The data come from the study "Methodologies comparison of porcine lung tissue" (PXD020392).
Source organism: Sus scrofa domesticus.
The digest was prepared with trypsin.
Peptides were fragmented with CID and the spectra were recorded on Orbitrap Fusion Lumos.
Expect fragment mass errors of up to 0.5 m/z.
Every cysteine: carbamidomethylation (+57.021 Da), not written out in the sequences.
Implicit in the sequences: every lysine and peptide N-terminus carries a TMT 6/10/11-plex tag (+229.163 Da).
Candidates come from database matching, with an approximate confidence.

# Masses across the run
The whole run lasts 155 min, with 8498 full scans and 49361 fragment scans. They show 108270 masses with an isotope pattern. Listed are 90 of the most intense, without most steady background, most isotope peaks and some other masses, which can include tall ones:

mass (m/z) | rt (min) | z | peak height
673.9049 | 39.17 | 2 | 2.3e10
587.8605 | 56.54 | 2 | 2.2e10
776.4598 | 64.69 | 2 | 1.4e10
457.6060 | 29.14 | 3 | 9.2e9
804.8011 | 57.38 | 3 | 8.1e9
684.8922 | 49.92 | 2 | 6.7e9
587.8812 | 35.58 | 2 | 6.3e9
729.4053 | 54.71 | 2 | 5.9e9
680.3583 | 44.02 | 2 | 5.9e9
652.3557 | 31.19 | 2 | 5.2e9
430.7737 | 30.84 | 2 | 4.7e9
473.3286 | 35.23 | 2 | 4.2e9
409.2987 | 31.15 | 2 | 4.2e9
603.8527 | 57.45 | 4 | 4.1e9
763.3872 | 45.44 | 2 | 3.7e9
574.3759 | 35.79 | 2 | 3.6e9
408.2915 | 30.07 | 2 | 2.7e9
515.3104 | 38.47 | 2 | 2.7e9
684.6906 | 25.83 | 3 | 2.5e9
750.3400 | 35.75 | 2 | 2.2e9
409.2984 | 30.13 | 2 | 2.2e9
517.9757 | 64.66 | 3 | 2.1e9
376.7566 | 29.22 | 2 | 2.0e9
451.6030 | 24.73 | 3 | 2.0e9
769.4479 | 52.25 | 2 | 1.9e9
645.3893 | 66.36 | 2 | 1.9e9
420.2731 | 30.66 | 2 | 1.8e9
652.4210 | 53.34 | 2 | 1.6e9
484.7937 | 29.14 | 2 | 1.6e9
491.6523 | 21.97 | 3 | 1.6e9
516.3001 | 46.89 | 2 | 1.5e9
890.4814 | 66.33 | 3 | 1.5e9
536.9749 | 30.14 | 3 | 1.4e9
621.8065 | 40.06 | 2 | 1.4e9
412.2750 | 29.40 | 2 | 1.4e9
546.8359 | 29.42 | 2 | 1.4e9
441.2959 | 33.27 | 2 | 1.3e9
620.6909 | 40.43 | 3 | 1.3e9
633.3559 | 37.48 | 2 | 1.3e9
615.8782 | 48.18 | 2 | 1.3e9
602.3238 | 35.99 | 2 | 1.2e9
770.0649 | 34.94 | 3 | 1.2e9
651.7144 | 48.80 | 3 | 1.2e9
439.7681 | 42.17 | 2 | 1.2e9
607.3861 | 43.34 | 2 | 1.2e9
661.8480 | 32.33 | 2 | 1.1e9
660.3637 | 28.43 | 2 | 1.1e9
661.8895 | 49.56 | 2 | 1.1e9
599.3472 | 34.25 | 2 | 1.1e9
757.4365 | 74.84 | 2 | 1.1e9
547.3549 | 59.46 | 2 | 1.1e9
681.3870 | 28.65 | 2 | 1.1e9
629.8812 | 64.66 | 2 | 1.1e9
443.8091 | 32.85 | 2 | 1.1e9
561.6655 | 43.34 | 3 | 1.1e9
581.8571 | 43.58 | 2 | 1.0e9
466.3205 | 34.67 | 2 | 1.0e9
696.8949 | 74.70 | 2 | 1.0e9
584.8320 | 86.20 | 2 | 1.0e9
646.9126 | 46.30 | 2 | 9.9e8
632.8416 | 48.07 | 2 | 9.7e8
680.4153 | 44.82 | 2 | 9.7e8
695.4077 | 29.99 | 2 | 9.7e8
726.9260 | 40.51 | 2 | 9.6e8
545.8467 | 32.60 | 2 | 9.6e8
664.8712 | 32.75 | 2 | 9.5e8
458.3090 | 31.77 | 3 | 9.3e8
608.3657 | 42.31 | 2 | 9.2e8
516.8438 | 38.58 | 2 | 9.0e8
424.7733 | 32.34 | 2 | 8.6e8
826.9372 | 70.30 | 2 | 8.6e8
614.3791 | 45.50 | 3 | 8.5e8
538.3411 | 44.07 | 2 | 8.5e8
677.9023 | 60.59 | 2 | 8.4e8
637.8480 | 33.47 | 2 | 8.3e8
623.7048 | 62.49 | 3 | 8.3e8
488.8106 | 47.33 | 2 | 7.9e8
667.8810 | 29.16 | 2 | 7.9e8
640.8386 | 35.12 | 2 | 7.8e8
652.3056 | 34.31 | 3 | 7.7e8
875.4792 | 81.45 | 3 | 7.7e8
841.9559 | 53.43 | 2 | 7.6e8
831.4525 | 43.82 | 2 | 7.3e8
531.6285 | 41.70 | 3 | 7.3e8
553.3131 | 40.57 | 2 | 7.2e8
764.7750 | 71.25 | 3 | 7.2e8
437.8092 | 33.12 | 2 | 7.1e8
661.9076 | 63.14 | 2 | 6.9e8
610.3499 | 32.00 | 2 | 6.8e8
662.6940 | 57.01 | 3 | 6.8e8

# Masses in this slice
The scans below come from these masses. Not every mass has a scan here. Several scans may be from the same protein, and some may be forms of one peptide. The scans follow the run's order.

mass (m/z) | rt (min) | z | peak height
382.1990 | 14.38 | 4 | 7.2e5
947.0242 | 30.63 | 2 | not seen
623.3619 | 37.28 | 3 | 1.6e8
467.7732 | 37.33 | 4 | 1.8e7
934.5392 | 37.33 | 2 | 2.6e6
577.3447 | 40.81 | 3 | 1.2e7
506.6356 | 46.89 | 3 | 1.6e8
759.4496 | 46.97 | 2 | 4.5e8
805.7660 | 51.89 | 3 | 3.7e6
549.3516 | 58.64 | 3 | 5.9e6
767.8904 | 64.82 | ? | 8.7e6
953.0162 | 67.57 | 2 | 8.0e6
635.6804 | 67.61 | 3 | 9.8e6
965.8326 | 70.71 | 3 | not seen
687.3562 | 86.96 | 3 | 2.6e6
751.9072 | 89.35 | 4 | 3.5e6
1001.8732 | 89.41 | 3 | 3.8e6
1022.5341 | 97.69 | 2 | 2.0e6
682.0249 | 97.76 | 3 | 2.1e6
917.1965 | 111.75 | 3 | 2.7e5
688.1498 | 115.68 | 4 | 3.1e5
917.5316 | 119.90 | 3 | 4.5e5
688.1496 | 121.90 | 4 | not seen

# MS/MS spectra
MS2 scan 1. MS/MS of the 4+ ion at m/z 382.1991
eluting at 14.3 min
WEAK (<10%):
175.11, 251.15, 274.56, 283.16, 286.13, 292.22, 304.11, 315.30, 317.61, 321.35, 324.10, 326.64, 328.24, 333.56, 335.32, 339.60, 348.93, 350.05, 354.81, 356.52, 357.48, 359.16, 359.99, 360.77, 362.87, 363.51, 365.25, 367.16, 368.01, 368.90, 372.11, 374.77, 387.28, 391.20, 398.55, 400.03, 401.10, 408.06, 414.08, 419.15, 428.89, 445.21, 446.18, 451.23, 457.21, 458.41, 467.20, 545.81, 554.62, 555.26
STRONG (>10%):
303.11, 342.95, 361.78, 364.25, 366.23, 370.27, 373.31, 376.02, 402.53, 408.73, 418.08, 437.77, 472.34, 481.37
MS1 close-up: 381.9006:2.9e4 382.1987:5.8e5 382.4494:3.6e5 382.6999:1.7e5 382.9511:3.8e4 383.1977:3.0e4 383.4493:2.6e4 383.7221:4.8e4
Peak assignments:
* 175.11 = y1
* 283.16 = y4^2
* 303.11 = y2
* 342.95 = b1
* 357.48 = y9^3
* 370.27 = b8^3
* 408.73 = b9^3
* 418.08 = y3
* 419.15 = y3+i
* 437.77 = b6^2
* 472.34 = b7-H2O^2
* 481.37 = b7^2
Assignment: IIHHSGSM[Oxidation]DQR (confidence 90%)

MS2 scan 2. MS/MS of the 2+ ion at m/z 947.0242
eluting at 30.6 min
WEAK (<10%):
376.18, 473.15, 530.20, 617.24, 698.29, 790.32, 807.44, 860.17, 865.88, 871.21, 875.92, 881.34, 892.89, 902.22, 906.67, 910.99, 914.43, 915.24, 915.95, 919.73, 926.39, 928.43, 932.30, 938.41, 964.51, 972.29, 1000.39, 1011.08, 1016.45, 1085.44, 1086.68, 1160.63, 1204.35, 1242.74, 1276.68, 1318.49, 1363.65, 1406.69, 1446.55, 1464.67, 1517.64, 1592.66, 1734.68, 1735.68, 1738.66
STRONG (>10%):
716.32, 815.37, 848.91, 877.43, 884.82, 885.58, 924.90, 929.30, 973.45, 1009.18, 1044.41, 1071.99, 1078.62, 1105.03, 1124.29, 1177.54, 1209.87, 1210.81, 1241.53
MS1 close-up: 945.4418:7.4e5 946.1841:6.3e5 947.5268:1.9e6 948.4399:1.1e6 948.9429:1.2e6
Peak assignments:
* 376.18 = y1
* 530.20 = b4
* 617.24 = b5
* 698.29 = b6-H2O
* 716.32 = b6
* 790.32 = y6
* 815.37 = b7
* 877.43 = y7
* 929.30 = b8
* 964.51 = y8
* 1016.45 = b9
* 1078.62 = y9
* 1085.44 = b10-H2O
* 1177.54 = y10
* 1276.68 = y11
* 1318.49 = b13
* 1363.65 = y12
* 1464.67 = y13
* 1592.66 = y15
Assignment: AGATSVVNSSGGTQAK (confidence 99%)

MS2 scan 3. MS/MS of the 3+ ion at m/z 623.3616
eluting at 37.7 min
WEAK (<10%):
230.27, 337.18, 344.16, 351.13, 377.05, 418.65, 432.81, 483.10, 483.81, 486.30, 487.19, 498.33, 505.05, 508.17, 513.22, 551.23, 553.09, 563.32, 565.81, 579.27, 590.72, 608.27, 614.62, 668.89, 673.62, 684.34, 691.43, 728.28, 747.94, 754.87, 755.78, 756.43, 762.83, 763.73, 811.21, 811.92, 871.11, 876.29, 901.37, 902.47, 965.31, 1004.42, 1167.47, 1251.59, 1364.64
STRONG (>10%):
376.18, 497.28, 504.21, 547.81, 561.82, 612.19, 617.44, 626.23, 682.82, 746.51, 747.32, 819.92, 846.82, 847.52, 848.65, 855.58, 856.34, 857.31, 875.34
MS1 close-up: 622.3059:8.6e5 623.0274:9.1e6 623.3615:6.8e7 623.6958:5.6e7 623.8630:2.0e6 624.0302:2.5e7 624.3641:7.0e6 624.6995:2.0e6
Peak assignments:
* 344.16 = b1
* 351.13 = b2^2
* 376.18 = y1
* 377.05 = y1+i
* 432.81 = b3^2
* 486.30 = y2-H2O
* 487.19 = y2-NH3
* 497.28 = b4^2
* 504.21 = y2
* 505.05 = y2+i
* 561.82 = b5^2
* 626.23 = b6^2
* 682.82 = b7^2
* 684.34 = b2-NH3
* 746.51 = y4
* 747.32 = y4+i
* 762.83 = y8^2
* 847.52 = b3-NH3
* 875.34 = y5
* 876.29 = y5+i
* 1004.42 = y6
* 1167.47 = y7
* 1251.59 = b6
* 1364.64 = b7
Assignment: NKYEEEIQK (confidence 99%)

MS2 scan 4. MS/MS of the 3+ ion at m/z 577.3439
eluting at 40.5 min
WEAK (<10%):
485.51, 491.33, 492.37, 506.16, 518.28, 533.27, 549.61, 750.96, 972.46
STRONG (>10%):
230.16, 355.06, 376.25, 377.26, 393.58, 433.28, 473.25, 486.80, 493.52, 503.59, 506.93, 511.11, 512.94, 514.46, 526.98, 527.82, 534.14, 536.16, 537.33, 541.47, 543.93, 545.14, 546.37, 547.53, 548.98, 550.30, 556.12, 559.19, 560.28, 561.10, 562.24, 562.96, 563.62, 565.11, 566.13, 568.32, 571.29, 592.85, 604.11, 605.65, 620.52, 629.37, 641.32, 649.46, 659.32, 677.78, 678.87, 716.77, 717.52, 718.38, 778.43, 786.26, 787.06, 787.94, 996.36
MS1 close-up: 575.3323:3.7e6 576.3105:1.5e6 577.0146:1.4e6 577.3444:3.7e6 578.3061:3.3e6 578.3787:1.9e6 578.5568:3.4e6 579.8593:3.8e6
Peak assignments:
* 376.25 = y1
* 433.28 = y2
* 473.25 = y7^2
* 486.80 = b7^2
* 536.16 = b8^2
* 546.37 = y3
* 547.53 = y3+i
* 571.29 = p-H2O^3
* 592.85 = b9^2
* 649.46 = b10^2
* 659.32 = y4
* 677.78 = b11^2
* 786.26 = b5
* 972.46 = b7
Assignment: RPSSEGEVLLGK (confidence 99%)

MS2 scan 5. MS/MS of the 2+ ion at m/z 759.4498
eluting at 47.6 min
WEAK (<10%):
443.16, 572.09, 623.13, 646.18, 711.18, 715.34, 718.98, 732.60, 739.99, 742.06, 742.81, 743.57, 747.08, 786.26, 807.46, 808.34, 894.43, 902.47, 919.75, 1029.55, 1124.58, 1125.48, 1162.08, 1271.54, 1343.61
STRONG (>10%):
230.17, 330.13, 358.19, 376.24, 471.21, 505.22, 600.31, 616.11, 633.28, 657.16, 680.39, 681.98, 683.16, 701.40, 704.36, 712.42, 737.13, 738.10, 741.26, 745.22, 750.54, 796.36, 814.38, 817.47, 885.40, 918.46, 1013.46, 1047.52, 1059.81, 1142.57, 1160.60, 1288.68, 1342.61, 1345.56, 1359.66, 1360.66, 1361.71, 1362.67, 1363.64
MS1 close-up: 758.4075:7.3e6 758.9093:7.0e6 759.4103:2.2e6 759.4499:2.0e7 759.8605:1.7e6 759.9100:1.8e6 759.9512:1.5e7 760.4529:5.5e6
Peak assignments:
* 330.13 = a1
* 358.19 = b1
* 376.24 = y1
* 443.16 = a2
* 471.21 = b2
* 505.22 = y2
* 600.31 = b3
* 633.28 = y3
* 701.40 = b4
* 704.36 = y4
* 750.54 = p-H2O^2
* 796.36 = b5-H2O
* 814.38 = b5
* 817.47 = y5
* 885.40 = b6
* 918.46 = y6
* 1013.46 = b7
* 1029.55 = y7-H2O
* 1047.52 = y7
* 1124.58 = b8-H2O
* 1125.48 = b8-NH3
* 1142.57 = b8
* 1160.60 = y8
Assignment: QLETLAQEK (confidence 99%)

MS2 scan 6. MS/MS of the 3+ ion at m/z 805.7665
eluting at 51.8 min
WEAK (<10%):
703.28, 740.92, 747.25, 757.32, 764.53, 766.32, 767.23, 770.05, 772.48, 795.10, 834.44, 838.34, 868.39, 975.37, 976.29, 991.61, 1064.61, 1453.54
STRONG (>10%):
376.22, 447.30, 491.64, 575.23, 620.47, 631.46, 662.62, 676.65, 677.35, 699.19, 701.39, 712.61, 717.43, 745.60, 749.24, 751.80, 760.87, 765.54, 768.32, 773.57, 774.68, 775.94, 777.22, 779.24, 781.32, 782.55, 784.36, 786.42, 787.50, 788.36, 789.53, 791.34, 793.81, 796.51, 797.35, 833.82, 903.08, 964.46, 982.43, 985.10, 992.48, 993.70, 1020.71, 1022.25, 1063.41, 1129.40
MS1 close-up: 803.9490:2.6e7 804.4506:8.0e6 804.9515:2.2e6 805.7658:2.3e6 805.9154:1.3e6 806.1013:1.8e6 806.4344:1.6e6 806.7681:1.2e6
Peak assignments:
* 376.22 = y1
* 447.30 = y2
* 491.64 = b8^2
* 575.23 = y3
* 620.47 = b10^2
* 676.65 = b11^2
* 701.39 = b5
* 703.28 = b12-H2O^2
* 712.61 = b12^2
* 717.43 = y11^2
* 749.24 = y5
* 751.80 = y12-H2O^2
* 760.87 = y12^2
* 789.53 = y13^2
* 796.51 = b13-H2O^2
* 833.82 = b14^2
* 838.34 = b6
* 868.39 = b15-H2O^2
* 964.46 = b8-H2O
* 975.37 = y7-NH3
* 982.43 = b8
* 985.10 = b17^2
* 992.48 = y7
* 1020.71 = b18^2
* 1063.41 = y8
Assignment: LAVTSHGSPCLAWGSSQAK (confidence 99%)

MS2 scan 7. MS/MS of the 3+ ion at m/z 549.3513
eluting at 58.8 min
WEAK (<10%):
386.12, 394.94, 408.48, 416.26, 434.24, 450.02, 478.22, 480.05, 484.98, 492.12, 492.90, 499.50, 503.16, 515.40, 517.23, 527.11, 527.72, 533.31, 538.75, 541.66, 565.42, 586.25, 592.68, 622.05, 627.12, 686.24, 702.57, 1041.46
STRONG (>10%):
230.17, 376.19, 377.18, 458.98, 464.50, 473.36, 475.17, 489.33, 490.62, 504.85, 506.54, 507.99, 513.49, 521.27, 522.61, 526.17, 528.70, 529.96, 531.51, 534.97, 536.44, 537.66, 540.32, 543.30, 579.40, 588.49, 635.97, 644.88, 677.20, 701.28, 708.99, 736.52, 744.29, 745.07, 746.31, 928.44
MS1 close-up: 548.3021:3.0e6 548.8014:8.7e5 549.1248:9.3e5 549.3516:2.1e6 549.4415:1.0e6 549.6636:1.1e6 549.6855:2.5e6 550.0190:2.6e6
Peak assignments:
* 376.19 = y1
* 377.18 = y1+i
* 473.36 = b6^2
* 489.33 = y2
* 521.27 = a2
* 529.96 = b7^2
* 543.30 = p-H2O^3
* 579.40 = b8^2
* 588.49 = y3
* 635.97 = b9^2
* 686.24 = b4-NH3
* 701.28 = y4
Assignment: YRPGLELVLK (confidence 99%)

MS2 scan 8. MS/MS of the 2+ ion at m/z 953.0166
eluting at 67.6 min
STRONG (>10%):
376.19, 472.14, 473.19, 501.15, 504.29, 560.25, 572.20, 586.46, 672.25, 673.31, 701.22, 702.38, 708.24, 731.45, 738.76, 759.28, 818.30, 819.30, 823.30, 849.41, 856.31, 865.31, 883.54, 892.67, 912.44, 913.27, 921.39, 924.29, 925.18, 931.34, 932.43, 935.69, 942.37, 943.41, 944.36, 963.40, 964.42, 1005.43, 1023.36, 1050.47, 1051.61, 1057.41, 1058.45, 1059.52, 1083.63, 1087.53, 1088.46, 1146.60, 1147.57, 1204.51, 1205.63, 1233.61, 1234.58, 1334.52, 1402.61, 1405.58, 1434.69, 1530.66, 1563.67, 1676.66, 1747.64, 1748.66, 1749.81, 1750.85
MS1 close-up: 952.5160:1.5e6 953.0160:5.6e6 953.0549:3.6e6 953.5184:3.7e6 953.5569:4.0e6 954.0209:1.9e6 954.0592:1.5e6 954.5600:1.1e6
Peak assignments:
* 472.14 = y9^2
* 501.15 = b3
* 572.20 = b4
* 673.31 = a5
* 701.22 = b5
* 759.28 = y14^2
* 942.37 = y9
* 963.40 = b7
* 1050.47 = b8
* 1057.41 = y10
* 1147.57 = b9
* 1204.51 = y11
Assignment: GTIAEFDSPTNLIAAR (confidence 99%)

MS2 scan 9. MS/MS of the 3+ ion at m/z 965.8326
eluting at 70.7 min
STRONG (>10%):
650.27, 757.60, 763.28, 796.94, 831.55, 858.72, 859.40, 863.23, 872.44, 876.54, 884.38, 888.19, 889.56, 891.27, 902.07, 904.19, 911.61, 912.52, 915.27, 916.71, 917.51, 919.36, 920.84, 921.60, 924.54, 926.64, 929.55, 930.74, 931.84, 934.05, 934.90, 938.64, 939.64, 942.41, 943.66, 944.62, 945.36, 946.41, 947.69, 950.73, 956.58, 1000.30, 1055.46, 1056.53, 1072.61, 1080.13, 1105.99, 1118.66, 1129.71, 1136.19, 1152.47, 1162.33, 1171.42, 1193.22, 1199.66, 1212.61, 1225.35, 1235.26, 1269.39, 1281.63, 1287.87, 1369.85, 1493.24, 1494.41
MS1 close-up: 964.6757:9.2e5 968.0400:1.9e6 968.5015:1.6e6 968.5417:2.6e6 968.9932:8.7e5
Peak assignments:
* 863.23 = b13^2
* 872.44 = y15^2
* 912.52 = b14^2
* 920.84 = y16^2
* 943.66 = y8
* 956.58 = b6
* 1055.46 = b7
* 1056.53 = b7+i
* 1072.61 = y9
* 1105.99 = b17^2
* 1152.47 = b8
* 1171.42 = y10
* 1212.61 = y21^2 or b19^2
* 1269.39 = y22^2 or b20^2
Assignment: ELSIHFVPGNCQLVEEEVNIPSR (confidence 90%)

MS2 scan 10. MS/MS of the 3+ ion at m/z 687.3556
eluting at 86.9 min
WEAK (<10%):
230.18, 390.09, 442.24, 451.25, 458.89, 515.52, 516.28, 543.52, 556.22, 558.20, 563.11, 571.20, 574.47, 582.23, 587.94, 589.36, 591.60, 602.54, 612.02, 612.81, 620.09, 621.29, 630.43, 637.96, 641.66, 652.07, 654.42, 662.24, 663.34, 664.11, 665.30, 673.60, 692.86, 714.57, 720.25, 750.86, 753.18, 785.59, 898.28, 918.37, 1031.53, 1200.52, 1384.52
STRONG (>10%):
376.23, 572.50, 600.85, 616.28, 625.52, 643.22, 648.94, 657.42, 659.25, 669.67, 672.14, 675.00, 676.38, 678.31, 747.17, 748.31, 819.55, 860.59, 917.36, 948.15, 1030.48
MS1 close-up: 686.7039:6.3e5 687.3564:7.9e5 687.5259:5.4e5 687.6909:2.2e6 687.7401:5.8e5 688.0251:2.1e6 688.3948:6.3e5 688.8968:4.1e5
Peak assignments:
* 376.23 = y3-NH3
* 442.24 = b2
* 572.50 = b9^2
* 600.85 = b10^2
* 657.42 = b11^2
* 659.25 = y5-NH3
* 676.38 = y5
* 692.86 = b12^2
* 747.17 = y6
* 748.31 = y6+i
* 860.59 = y7
* 917.36 = y8
* 918.37 = y8+i
* 948.15 = b16^2
* 1030.48 = y9 or b8
* 1200.52 = b10
* 1384.52 = b12
Assignment: IVEGSDAEIGLAPWQVM[Oxidation] (confidence 90%)

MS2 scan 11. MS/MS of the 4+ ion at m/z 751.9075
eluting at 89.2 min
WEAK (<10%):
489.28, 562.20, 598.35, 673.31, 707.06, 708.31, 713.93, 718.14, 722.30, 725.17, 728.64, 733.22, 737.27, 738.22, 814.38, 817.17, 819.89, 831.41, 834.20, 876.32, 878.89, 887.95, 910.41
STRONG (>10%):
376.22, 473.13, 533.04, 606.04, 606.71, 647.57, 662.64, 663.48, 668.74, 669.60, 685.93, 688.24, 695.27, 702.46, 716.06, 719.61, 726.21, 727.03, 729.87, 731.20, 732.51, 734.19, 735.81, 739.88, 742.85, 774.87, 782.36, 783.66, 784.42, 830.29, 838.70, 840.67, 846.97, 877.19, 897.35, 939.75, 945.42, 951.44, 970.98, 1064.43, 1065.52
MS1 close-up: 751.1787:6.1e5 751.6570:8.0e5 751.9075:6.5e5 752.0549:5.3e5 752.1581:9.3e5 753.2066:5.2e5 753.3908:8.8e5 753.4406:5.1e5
Peak assignments:
* 376.22 = y1
* 719.61 = b11^2
* 783.66 = y13^2
* 840.67 = y14^2
* 887.95 = y15-H2O^2
* 897.35 = y15^2
* 939.75 = b15^2
* 951.44 = b7
* 1064.43 = b8
* 1065.52 = b8+i
Assignment: AVYSDADIFLLDDPLSAVDAHVAK picked at isotope +1 (confidence 85%)

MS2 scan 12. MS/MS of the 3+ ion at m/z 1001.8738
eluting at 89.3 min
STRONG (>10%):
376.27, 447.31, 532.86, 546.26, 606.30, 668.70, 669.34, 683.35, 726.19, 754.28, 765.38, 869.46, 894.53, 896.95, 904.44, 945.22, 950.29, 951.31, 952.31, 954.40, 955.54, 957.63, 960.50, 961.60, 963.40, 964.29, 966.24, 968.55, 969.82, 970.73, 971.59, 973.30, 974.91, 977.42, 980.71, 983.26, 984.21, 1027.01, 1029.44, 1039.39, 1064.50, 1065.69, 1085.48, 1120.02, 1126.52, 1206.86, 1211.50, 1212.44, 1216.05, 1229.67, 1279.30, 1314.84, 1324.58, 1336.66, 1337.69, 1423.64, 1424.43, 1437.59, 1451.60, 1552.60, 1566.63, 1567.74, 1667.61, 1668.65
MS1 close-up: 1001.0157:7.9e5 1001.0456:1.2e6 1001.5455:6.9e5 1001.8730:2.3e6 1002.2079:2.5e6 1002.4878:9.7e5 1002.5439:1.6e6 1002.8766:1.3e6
Peak assignments:
* 376.27 = y1
* 447.31 = y2
* 532.86 = b8^2
* 546.26 = y3
* 668.70 = y11^2
* 683.35 = y4
* 726.19 = y12^2
* 754.28 = y5
* 765.38 = b5
* 869.46 = y6
* 896.95 = y15^2
* 951.31 = b7
* 952.31 = b7+i
* 968.55 = y7
* 983.26 = b16^2
* 1027.01 = y17^2
* 1039.39 = y8
* 1064.50 = b8
* 1065.69 = b8+i
* 1120.02 = y19^2
* 1126.52 = y9
* 1211.50 = b9
* 1212.44 = b9+i
* 1229.67 = b21^2
* 1279.30 = b22^2
* 1314.84 = b23^2
* 1324.58 = b10
* 1336.66 = y11
* 1337.69 = y11+i
* 1437.59 = b11
* 1451.60 = y12
* 1552.60 = b12
* 1566.63 = y13
* 1567.74 = y13+i
* 1667.61 = b13
* 1668.65 = b13+i
Assignment: AVYSDADIFLLDDPLSAVDAHVAK (confidence 99%)

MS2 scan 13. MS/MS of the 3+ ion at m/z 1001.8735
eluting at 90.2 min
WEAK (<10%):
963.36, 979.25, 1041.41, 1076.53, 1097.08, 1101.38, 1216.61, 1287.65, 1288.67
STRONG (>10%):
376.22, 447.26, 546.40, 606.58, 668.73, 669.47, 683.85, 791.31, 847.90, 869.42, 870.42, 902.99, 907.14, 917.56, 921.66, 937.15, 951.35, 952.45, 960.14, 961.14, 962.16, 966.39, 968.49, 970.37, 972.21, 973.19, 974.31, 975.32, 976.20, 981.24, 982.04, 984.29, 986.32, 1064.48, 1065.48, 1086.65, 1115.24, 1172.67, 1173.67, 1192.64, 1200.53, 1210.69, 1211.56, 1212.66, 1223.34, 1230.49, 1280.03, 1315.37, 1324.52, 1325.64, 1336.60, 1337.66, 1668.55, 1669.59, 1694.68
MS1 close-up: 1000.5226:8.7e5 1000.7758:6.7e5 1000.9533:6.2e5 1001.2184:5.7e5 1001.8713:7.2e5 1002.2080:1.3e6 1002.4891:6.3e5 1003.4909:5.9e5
The same precursor as scan 12. The peaks in common include that scan's b9, b10, y1, y2, y3, y6, y7 and y11.
Peak assignments:
* 376.22 = y1
* 447.26 = y2
* 546.40 = y3
* 869.42 = y6
* 951.35 = b7
* 952.45 = b7+i
* 968.49 = y7
* 970.37 = y16^2
* 1064.48 = b8
* 1065.48 = b8+i
* 1211.56 = b9
* 1212.66 = b9+i
* 1324.52 = b10
* 1325.64 = b10+i
* 1336.60 = y11
Assignment: AVYSDADIFLLDDPLSAVDAHVAK (confidence 90%)

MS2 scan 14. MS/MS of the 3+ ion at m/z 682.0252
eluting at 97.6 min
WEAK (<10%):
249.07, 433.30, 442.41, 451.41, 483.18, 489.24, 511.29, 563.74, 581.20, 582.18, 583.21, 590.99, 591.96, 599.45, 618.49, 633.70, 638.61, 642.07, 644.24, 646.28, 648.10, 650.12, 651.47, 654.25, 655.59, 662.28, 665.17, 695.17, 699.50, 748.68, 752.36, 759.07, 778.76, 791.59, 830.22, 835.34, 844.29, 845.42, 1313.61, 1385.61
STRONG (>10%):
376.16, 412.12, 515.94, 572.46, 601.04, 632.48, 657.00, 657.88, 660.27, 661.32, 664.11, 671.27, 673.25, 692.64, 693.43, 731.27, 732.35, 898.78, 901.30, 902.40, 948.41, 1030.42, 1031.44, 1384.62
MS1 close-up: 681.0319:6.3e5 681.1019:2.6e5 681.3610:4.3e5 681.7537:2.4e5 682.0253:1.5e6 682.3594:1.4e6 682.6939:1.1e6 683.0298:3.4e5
Against scan 10, the neutral mass is about 15.99 Da lighter. The peaks in common include scan 10's b9^2, b10^2, b12, b12^2 and b16^2. Moved by the same mass: scan 10's y5 to 660.27, y6 to 731.27, y7 to 844.29.
Peak assignments:
* 249.07 = y2
* 515.94 = b8^2
* 572.46 = b9^2
* 601.04 = b10^2
* 660.27 = y5
* 661.32 = y5+i
* 692.64 = b12^2
* 731.27 = y6
* 830.22 = b6
* 844.29 = y7
* 898.78 = b15^2
* 901.30 = y8 or b7
* 948.41 = b16^2
* 1030.42 = b8
* 1031.44 = b8+i
* 1313.61 = b11
* 1384.62 = b12
* 1385.61 = b12+i
Assignment: IVEGSDAEIGLAPWQVM (confidence 90%)

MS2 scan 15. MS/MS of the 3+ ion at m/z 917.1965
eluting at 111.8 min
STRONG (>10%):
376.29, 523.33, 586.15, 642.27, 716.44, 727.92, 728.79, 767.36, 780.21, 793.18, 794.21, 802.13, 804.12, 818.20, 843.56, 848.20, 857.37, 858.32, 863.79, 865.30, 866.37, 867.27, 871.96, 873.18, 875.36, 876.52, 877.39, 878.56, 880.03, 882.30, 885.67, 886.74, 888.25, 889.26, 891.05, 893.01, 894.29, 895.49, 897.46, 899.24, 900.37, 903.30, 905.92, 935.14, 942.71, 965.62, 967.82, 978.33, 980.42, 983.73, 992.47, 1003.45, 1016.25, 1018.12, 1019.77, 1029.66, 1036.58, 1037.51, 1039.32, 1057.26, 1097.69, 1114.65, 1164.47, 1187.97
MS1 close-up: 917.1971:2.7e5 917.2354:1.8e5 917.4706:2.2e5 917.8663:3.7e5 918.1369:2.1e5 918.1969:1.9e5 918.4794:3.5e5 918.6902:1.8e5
Peak assignments:
* 376.29 = y1
* 523.33 = y2
* 586.15 = b6^2
* 642.27 = b7^2
* 727.92 = b9^2
* 767.36 = y4
* 857.37 = b11^2
* 866.37 = y5
* 867.27 = y5+i
* 942.71 = b4 or b13^2
* 992.47 = b14^2
* 1036.58 = y7
* 1037.51 = y7+i
* 1164.47 = y8
* 1187.97 = b17^2
Assignment: LKLEVELGNMQGLVEDFK (confidence 99%)

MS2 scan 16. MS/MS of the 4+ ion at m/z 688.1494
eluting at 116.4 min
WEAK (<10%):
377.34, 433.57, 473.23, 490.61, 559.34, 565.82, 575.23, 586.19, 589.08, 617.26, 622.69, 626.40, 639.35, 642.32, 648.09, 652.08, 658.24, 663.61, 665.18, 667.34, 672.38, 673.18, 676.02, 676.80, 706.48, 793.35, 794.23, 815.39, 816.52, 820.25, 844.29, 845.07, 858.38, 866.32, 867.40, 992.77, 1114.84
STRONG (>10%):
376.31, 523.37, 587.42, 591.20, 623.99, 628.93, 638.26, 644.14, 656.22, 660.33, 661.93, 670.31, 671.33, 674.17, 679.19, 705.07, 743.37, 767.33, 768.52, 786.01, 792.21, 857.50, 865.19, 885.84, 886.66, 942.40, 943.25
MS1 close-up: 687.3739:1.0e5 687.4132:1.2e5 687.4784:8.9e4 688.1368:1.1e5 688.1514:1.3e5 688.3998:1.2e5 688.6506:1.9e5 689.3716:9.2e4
Same neutral mass as scan 15, in a different charge state, but 5 min later. Recurring here: that scan's b7^2, b11^2, y1, y2 and y4.
Peak assignments:
* 376.31 = y1
* 377.34 = y1+i
* 523.37 = y2
* 638.26 = y3
* 639.35 = y3+i
* 642.32 = b7^2
* 767.33 = y4
* 768.52 = y4+i
* 857.50 = b11^2
* 885.84 = b12^2
* 942.40 = b13^2 or b4
Assignment: LKLEVELGNMQGLVEDFK (confidence 99%)

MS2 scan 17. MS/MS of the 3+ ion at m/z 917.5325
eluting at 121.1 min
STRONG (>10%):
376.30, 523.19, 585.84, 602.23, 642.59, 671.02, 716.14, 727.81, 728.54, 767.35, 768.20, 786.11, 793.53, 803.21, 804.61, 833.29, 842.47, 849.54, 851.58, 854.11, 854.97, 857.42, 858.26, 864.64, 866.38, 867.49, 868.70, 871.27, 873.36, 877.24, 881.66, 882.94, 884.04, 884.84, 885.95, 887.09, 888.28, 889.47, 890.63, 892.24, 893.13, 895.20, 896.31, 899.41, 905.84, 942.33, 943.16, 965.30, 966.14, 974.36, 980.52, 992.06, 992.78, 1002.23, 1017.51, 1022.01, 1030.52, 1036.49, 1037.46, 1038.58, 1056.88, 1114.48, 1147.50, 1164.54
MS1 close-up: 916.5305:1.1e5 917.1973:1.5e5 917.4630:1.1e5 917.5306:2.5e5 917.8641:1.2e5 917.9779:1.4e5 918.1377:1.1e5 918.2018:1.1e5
Peak assignments:
* 376.30 = y1
* 523.19 = y2
* 585.84 = b6^2
* 642.59 = b7^2
* 671.02 = b8^2
* 727.81 = b9^2
* 767.35 = y4
* 768.20 = y4+i
* 793.53 = b10^2
* 803.21 = y17^3
* 854.97 = y13^2
* 857.42 = b11^2
* 866.38 = y5
* 885.95 = b12^2
* 942.33 = b13^2 or b4
* 992.06 = b14^2
* 1036.49 = y7
* 1037.46 = y7+i
* 1056.88 = b15^2
* 1114.48 = b16^2
* 1147.50 = y8-NH3
* 1164.54 = y8
Assignment: LKLEVELGNMQGLVEDFK picked at isotope +1 (confidence 99%)

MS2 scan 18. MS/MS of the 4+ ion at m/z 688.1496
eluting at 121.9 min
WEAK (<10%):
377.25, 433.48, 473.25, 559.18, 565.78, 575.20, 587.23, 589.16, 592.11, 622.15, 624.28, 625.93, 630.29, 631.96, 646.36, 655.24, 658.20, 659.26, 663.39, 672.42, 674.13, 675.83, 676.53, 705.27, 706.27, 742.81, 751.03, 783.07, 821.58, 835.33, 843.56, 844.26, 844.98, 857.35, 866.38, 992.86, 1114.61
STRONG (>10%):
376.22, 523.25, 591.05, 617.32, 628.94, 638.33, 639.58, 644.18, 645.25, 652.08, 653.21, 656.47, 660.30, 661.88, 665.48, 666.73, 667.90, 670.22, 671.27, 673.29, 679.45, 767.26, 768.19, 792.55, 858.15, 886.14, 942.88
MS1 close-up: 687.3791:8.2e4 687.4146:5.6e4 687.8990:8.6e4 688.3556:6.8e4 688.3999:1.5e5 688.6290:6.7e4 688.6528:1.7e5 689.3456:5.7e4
Same precursor as scan 16, but 5 min later. The peaks in common include scan 16's b12^2, y1, y2, y3 and y4.
Peak assignments:
* 376.22 = y1
* 377.25 = y1+i
* 523.25 = y2
* 638.33 = y3
* 705.27 = y10^2
* 767.26 = y4
* 768.19 = y4+i
* 866.38 = y5
* 886.14 = b12^2
* 942.88 = b13^2
Assignment: LKLEVELGNMQGLVEDFK (confidence 99%)

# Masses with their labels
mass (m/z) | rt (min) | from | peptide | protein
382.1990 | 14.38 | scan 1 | IIHHSGSM[Oxidation]DQR | PLCD1
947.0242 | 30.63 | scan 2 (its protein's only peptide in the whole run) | AGATSVVNSSGGTQAK | Replication protein A subunit (A0A4X1U6W2) (rests on one peptide)
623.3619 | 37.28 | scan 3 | NKYEEEIQK | KRT4 (or a close relative)
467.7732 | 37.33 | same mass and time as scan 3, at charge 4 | NKYEEEIQK | KRT4 (or a close relative)
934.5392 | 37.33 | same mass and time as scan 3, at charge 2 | NKYEEEIQK | KRT4 (or a close relative)
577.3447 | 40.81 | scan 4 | RPSSEGEVLLGK | ABC-type glutathione-S-conjugate transporter (A0A8D0WUY3)
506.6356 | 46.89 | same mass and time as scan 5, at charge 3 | QLETLAQEK | KRT4 (or a close relative)
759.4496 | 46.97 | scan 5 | QLETLAQEK | KRT4 (or a close relative)
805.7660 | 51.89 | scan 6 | LAVTSHGSPCLAWGSSQAK | F2
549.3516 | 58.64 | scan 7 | YRPGLELVLK | ABC-type glutathione-S-conjugate transporter (A0A8D0WUY3)
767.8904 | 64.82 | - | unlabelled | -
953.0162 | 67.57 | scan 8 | GTIAEFDSPTNLIAAR | ABC-type glutathione-S-conjugate transporter (A0A8D0WUY3)
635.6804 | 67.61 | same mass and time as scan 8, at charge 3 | GTIAEFDSPTNLIAAR | ABC-type glutathione-S-conjugate transporter (A0A8D0WUY3)
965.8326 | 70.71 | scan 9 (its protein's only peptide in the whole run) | ELSIHFVPGNCQLVEEEVNIPSR | MAT2beta (rests on one peptide)
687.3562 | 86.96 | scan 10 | IVEGSDAEIGLAPWQVM[Oxidation] | F2
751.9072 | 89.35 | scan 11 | AVYSDADIFLLDDPLSAVDAHVAK picked at isotope +1 | ABC-type glutathione-S-conjugate transporter (A0A8D0WUY3)
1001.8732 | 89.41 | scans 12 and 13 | AVYSDADIFLLDDPLSAVDAHVAK | ABC-type glutathione-S-conjugate transporter (A0A8D0WUY3)
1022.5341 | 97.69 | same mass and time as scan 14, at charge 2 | IVEGSDAEIGLAPWQVM | F2
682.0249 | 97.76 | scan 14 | IVEGSDAEIGLAPWQVM | F2
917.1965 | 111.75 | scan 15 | LKLEVELGNMQGLVEDFK | KRT4 (or a close relative)
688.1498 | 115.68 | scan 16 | LKLEVELGNMQGLVEDFK | KRT4 (or a close relative)
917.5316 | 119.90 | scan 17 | LKLEVELGNMQGLVEDFK picked at isotope +1 | KRT4 (or a close relative)
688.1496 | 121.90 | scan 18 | LKLEVELGNMQGLVEDFK | KRT4 (or a close relative)

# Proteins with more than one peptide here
- Scans 3, 5, 15, 16, 17 and 18: 3 peptides of Keratin, type II cytoskeletal 8 (KRT4, A0A8D0U081). These scans cover residues 136-171 of its 542 residues.
- Scans 4, 7, 8, 11, 12 and 13: 4 peptides of ABC-type glutathione-S-conjugate transporter (A0A8D0WUY3). These scans cover residues 430-441, 942-965, 1478-1487 and 1679-1694 of its 1707 residues.
- Scans 6, 10 and 14: 2 peptides of Prothrombin (F2, Q19AZ8). These scans cover residues 226-244 and 365-381 of its 623 residues.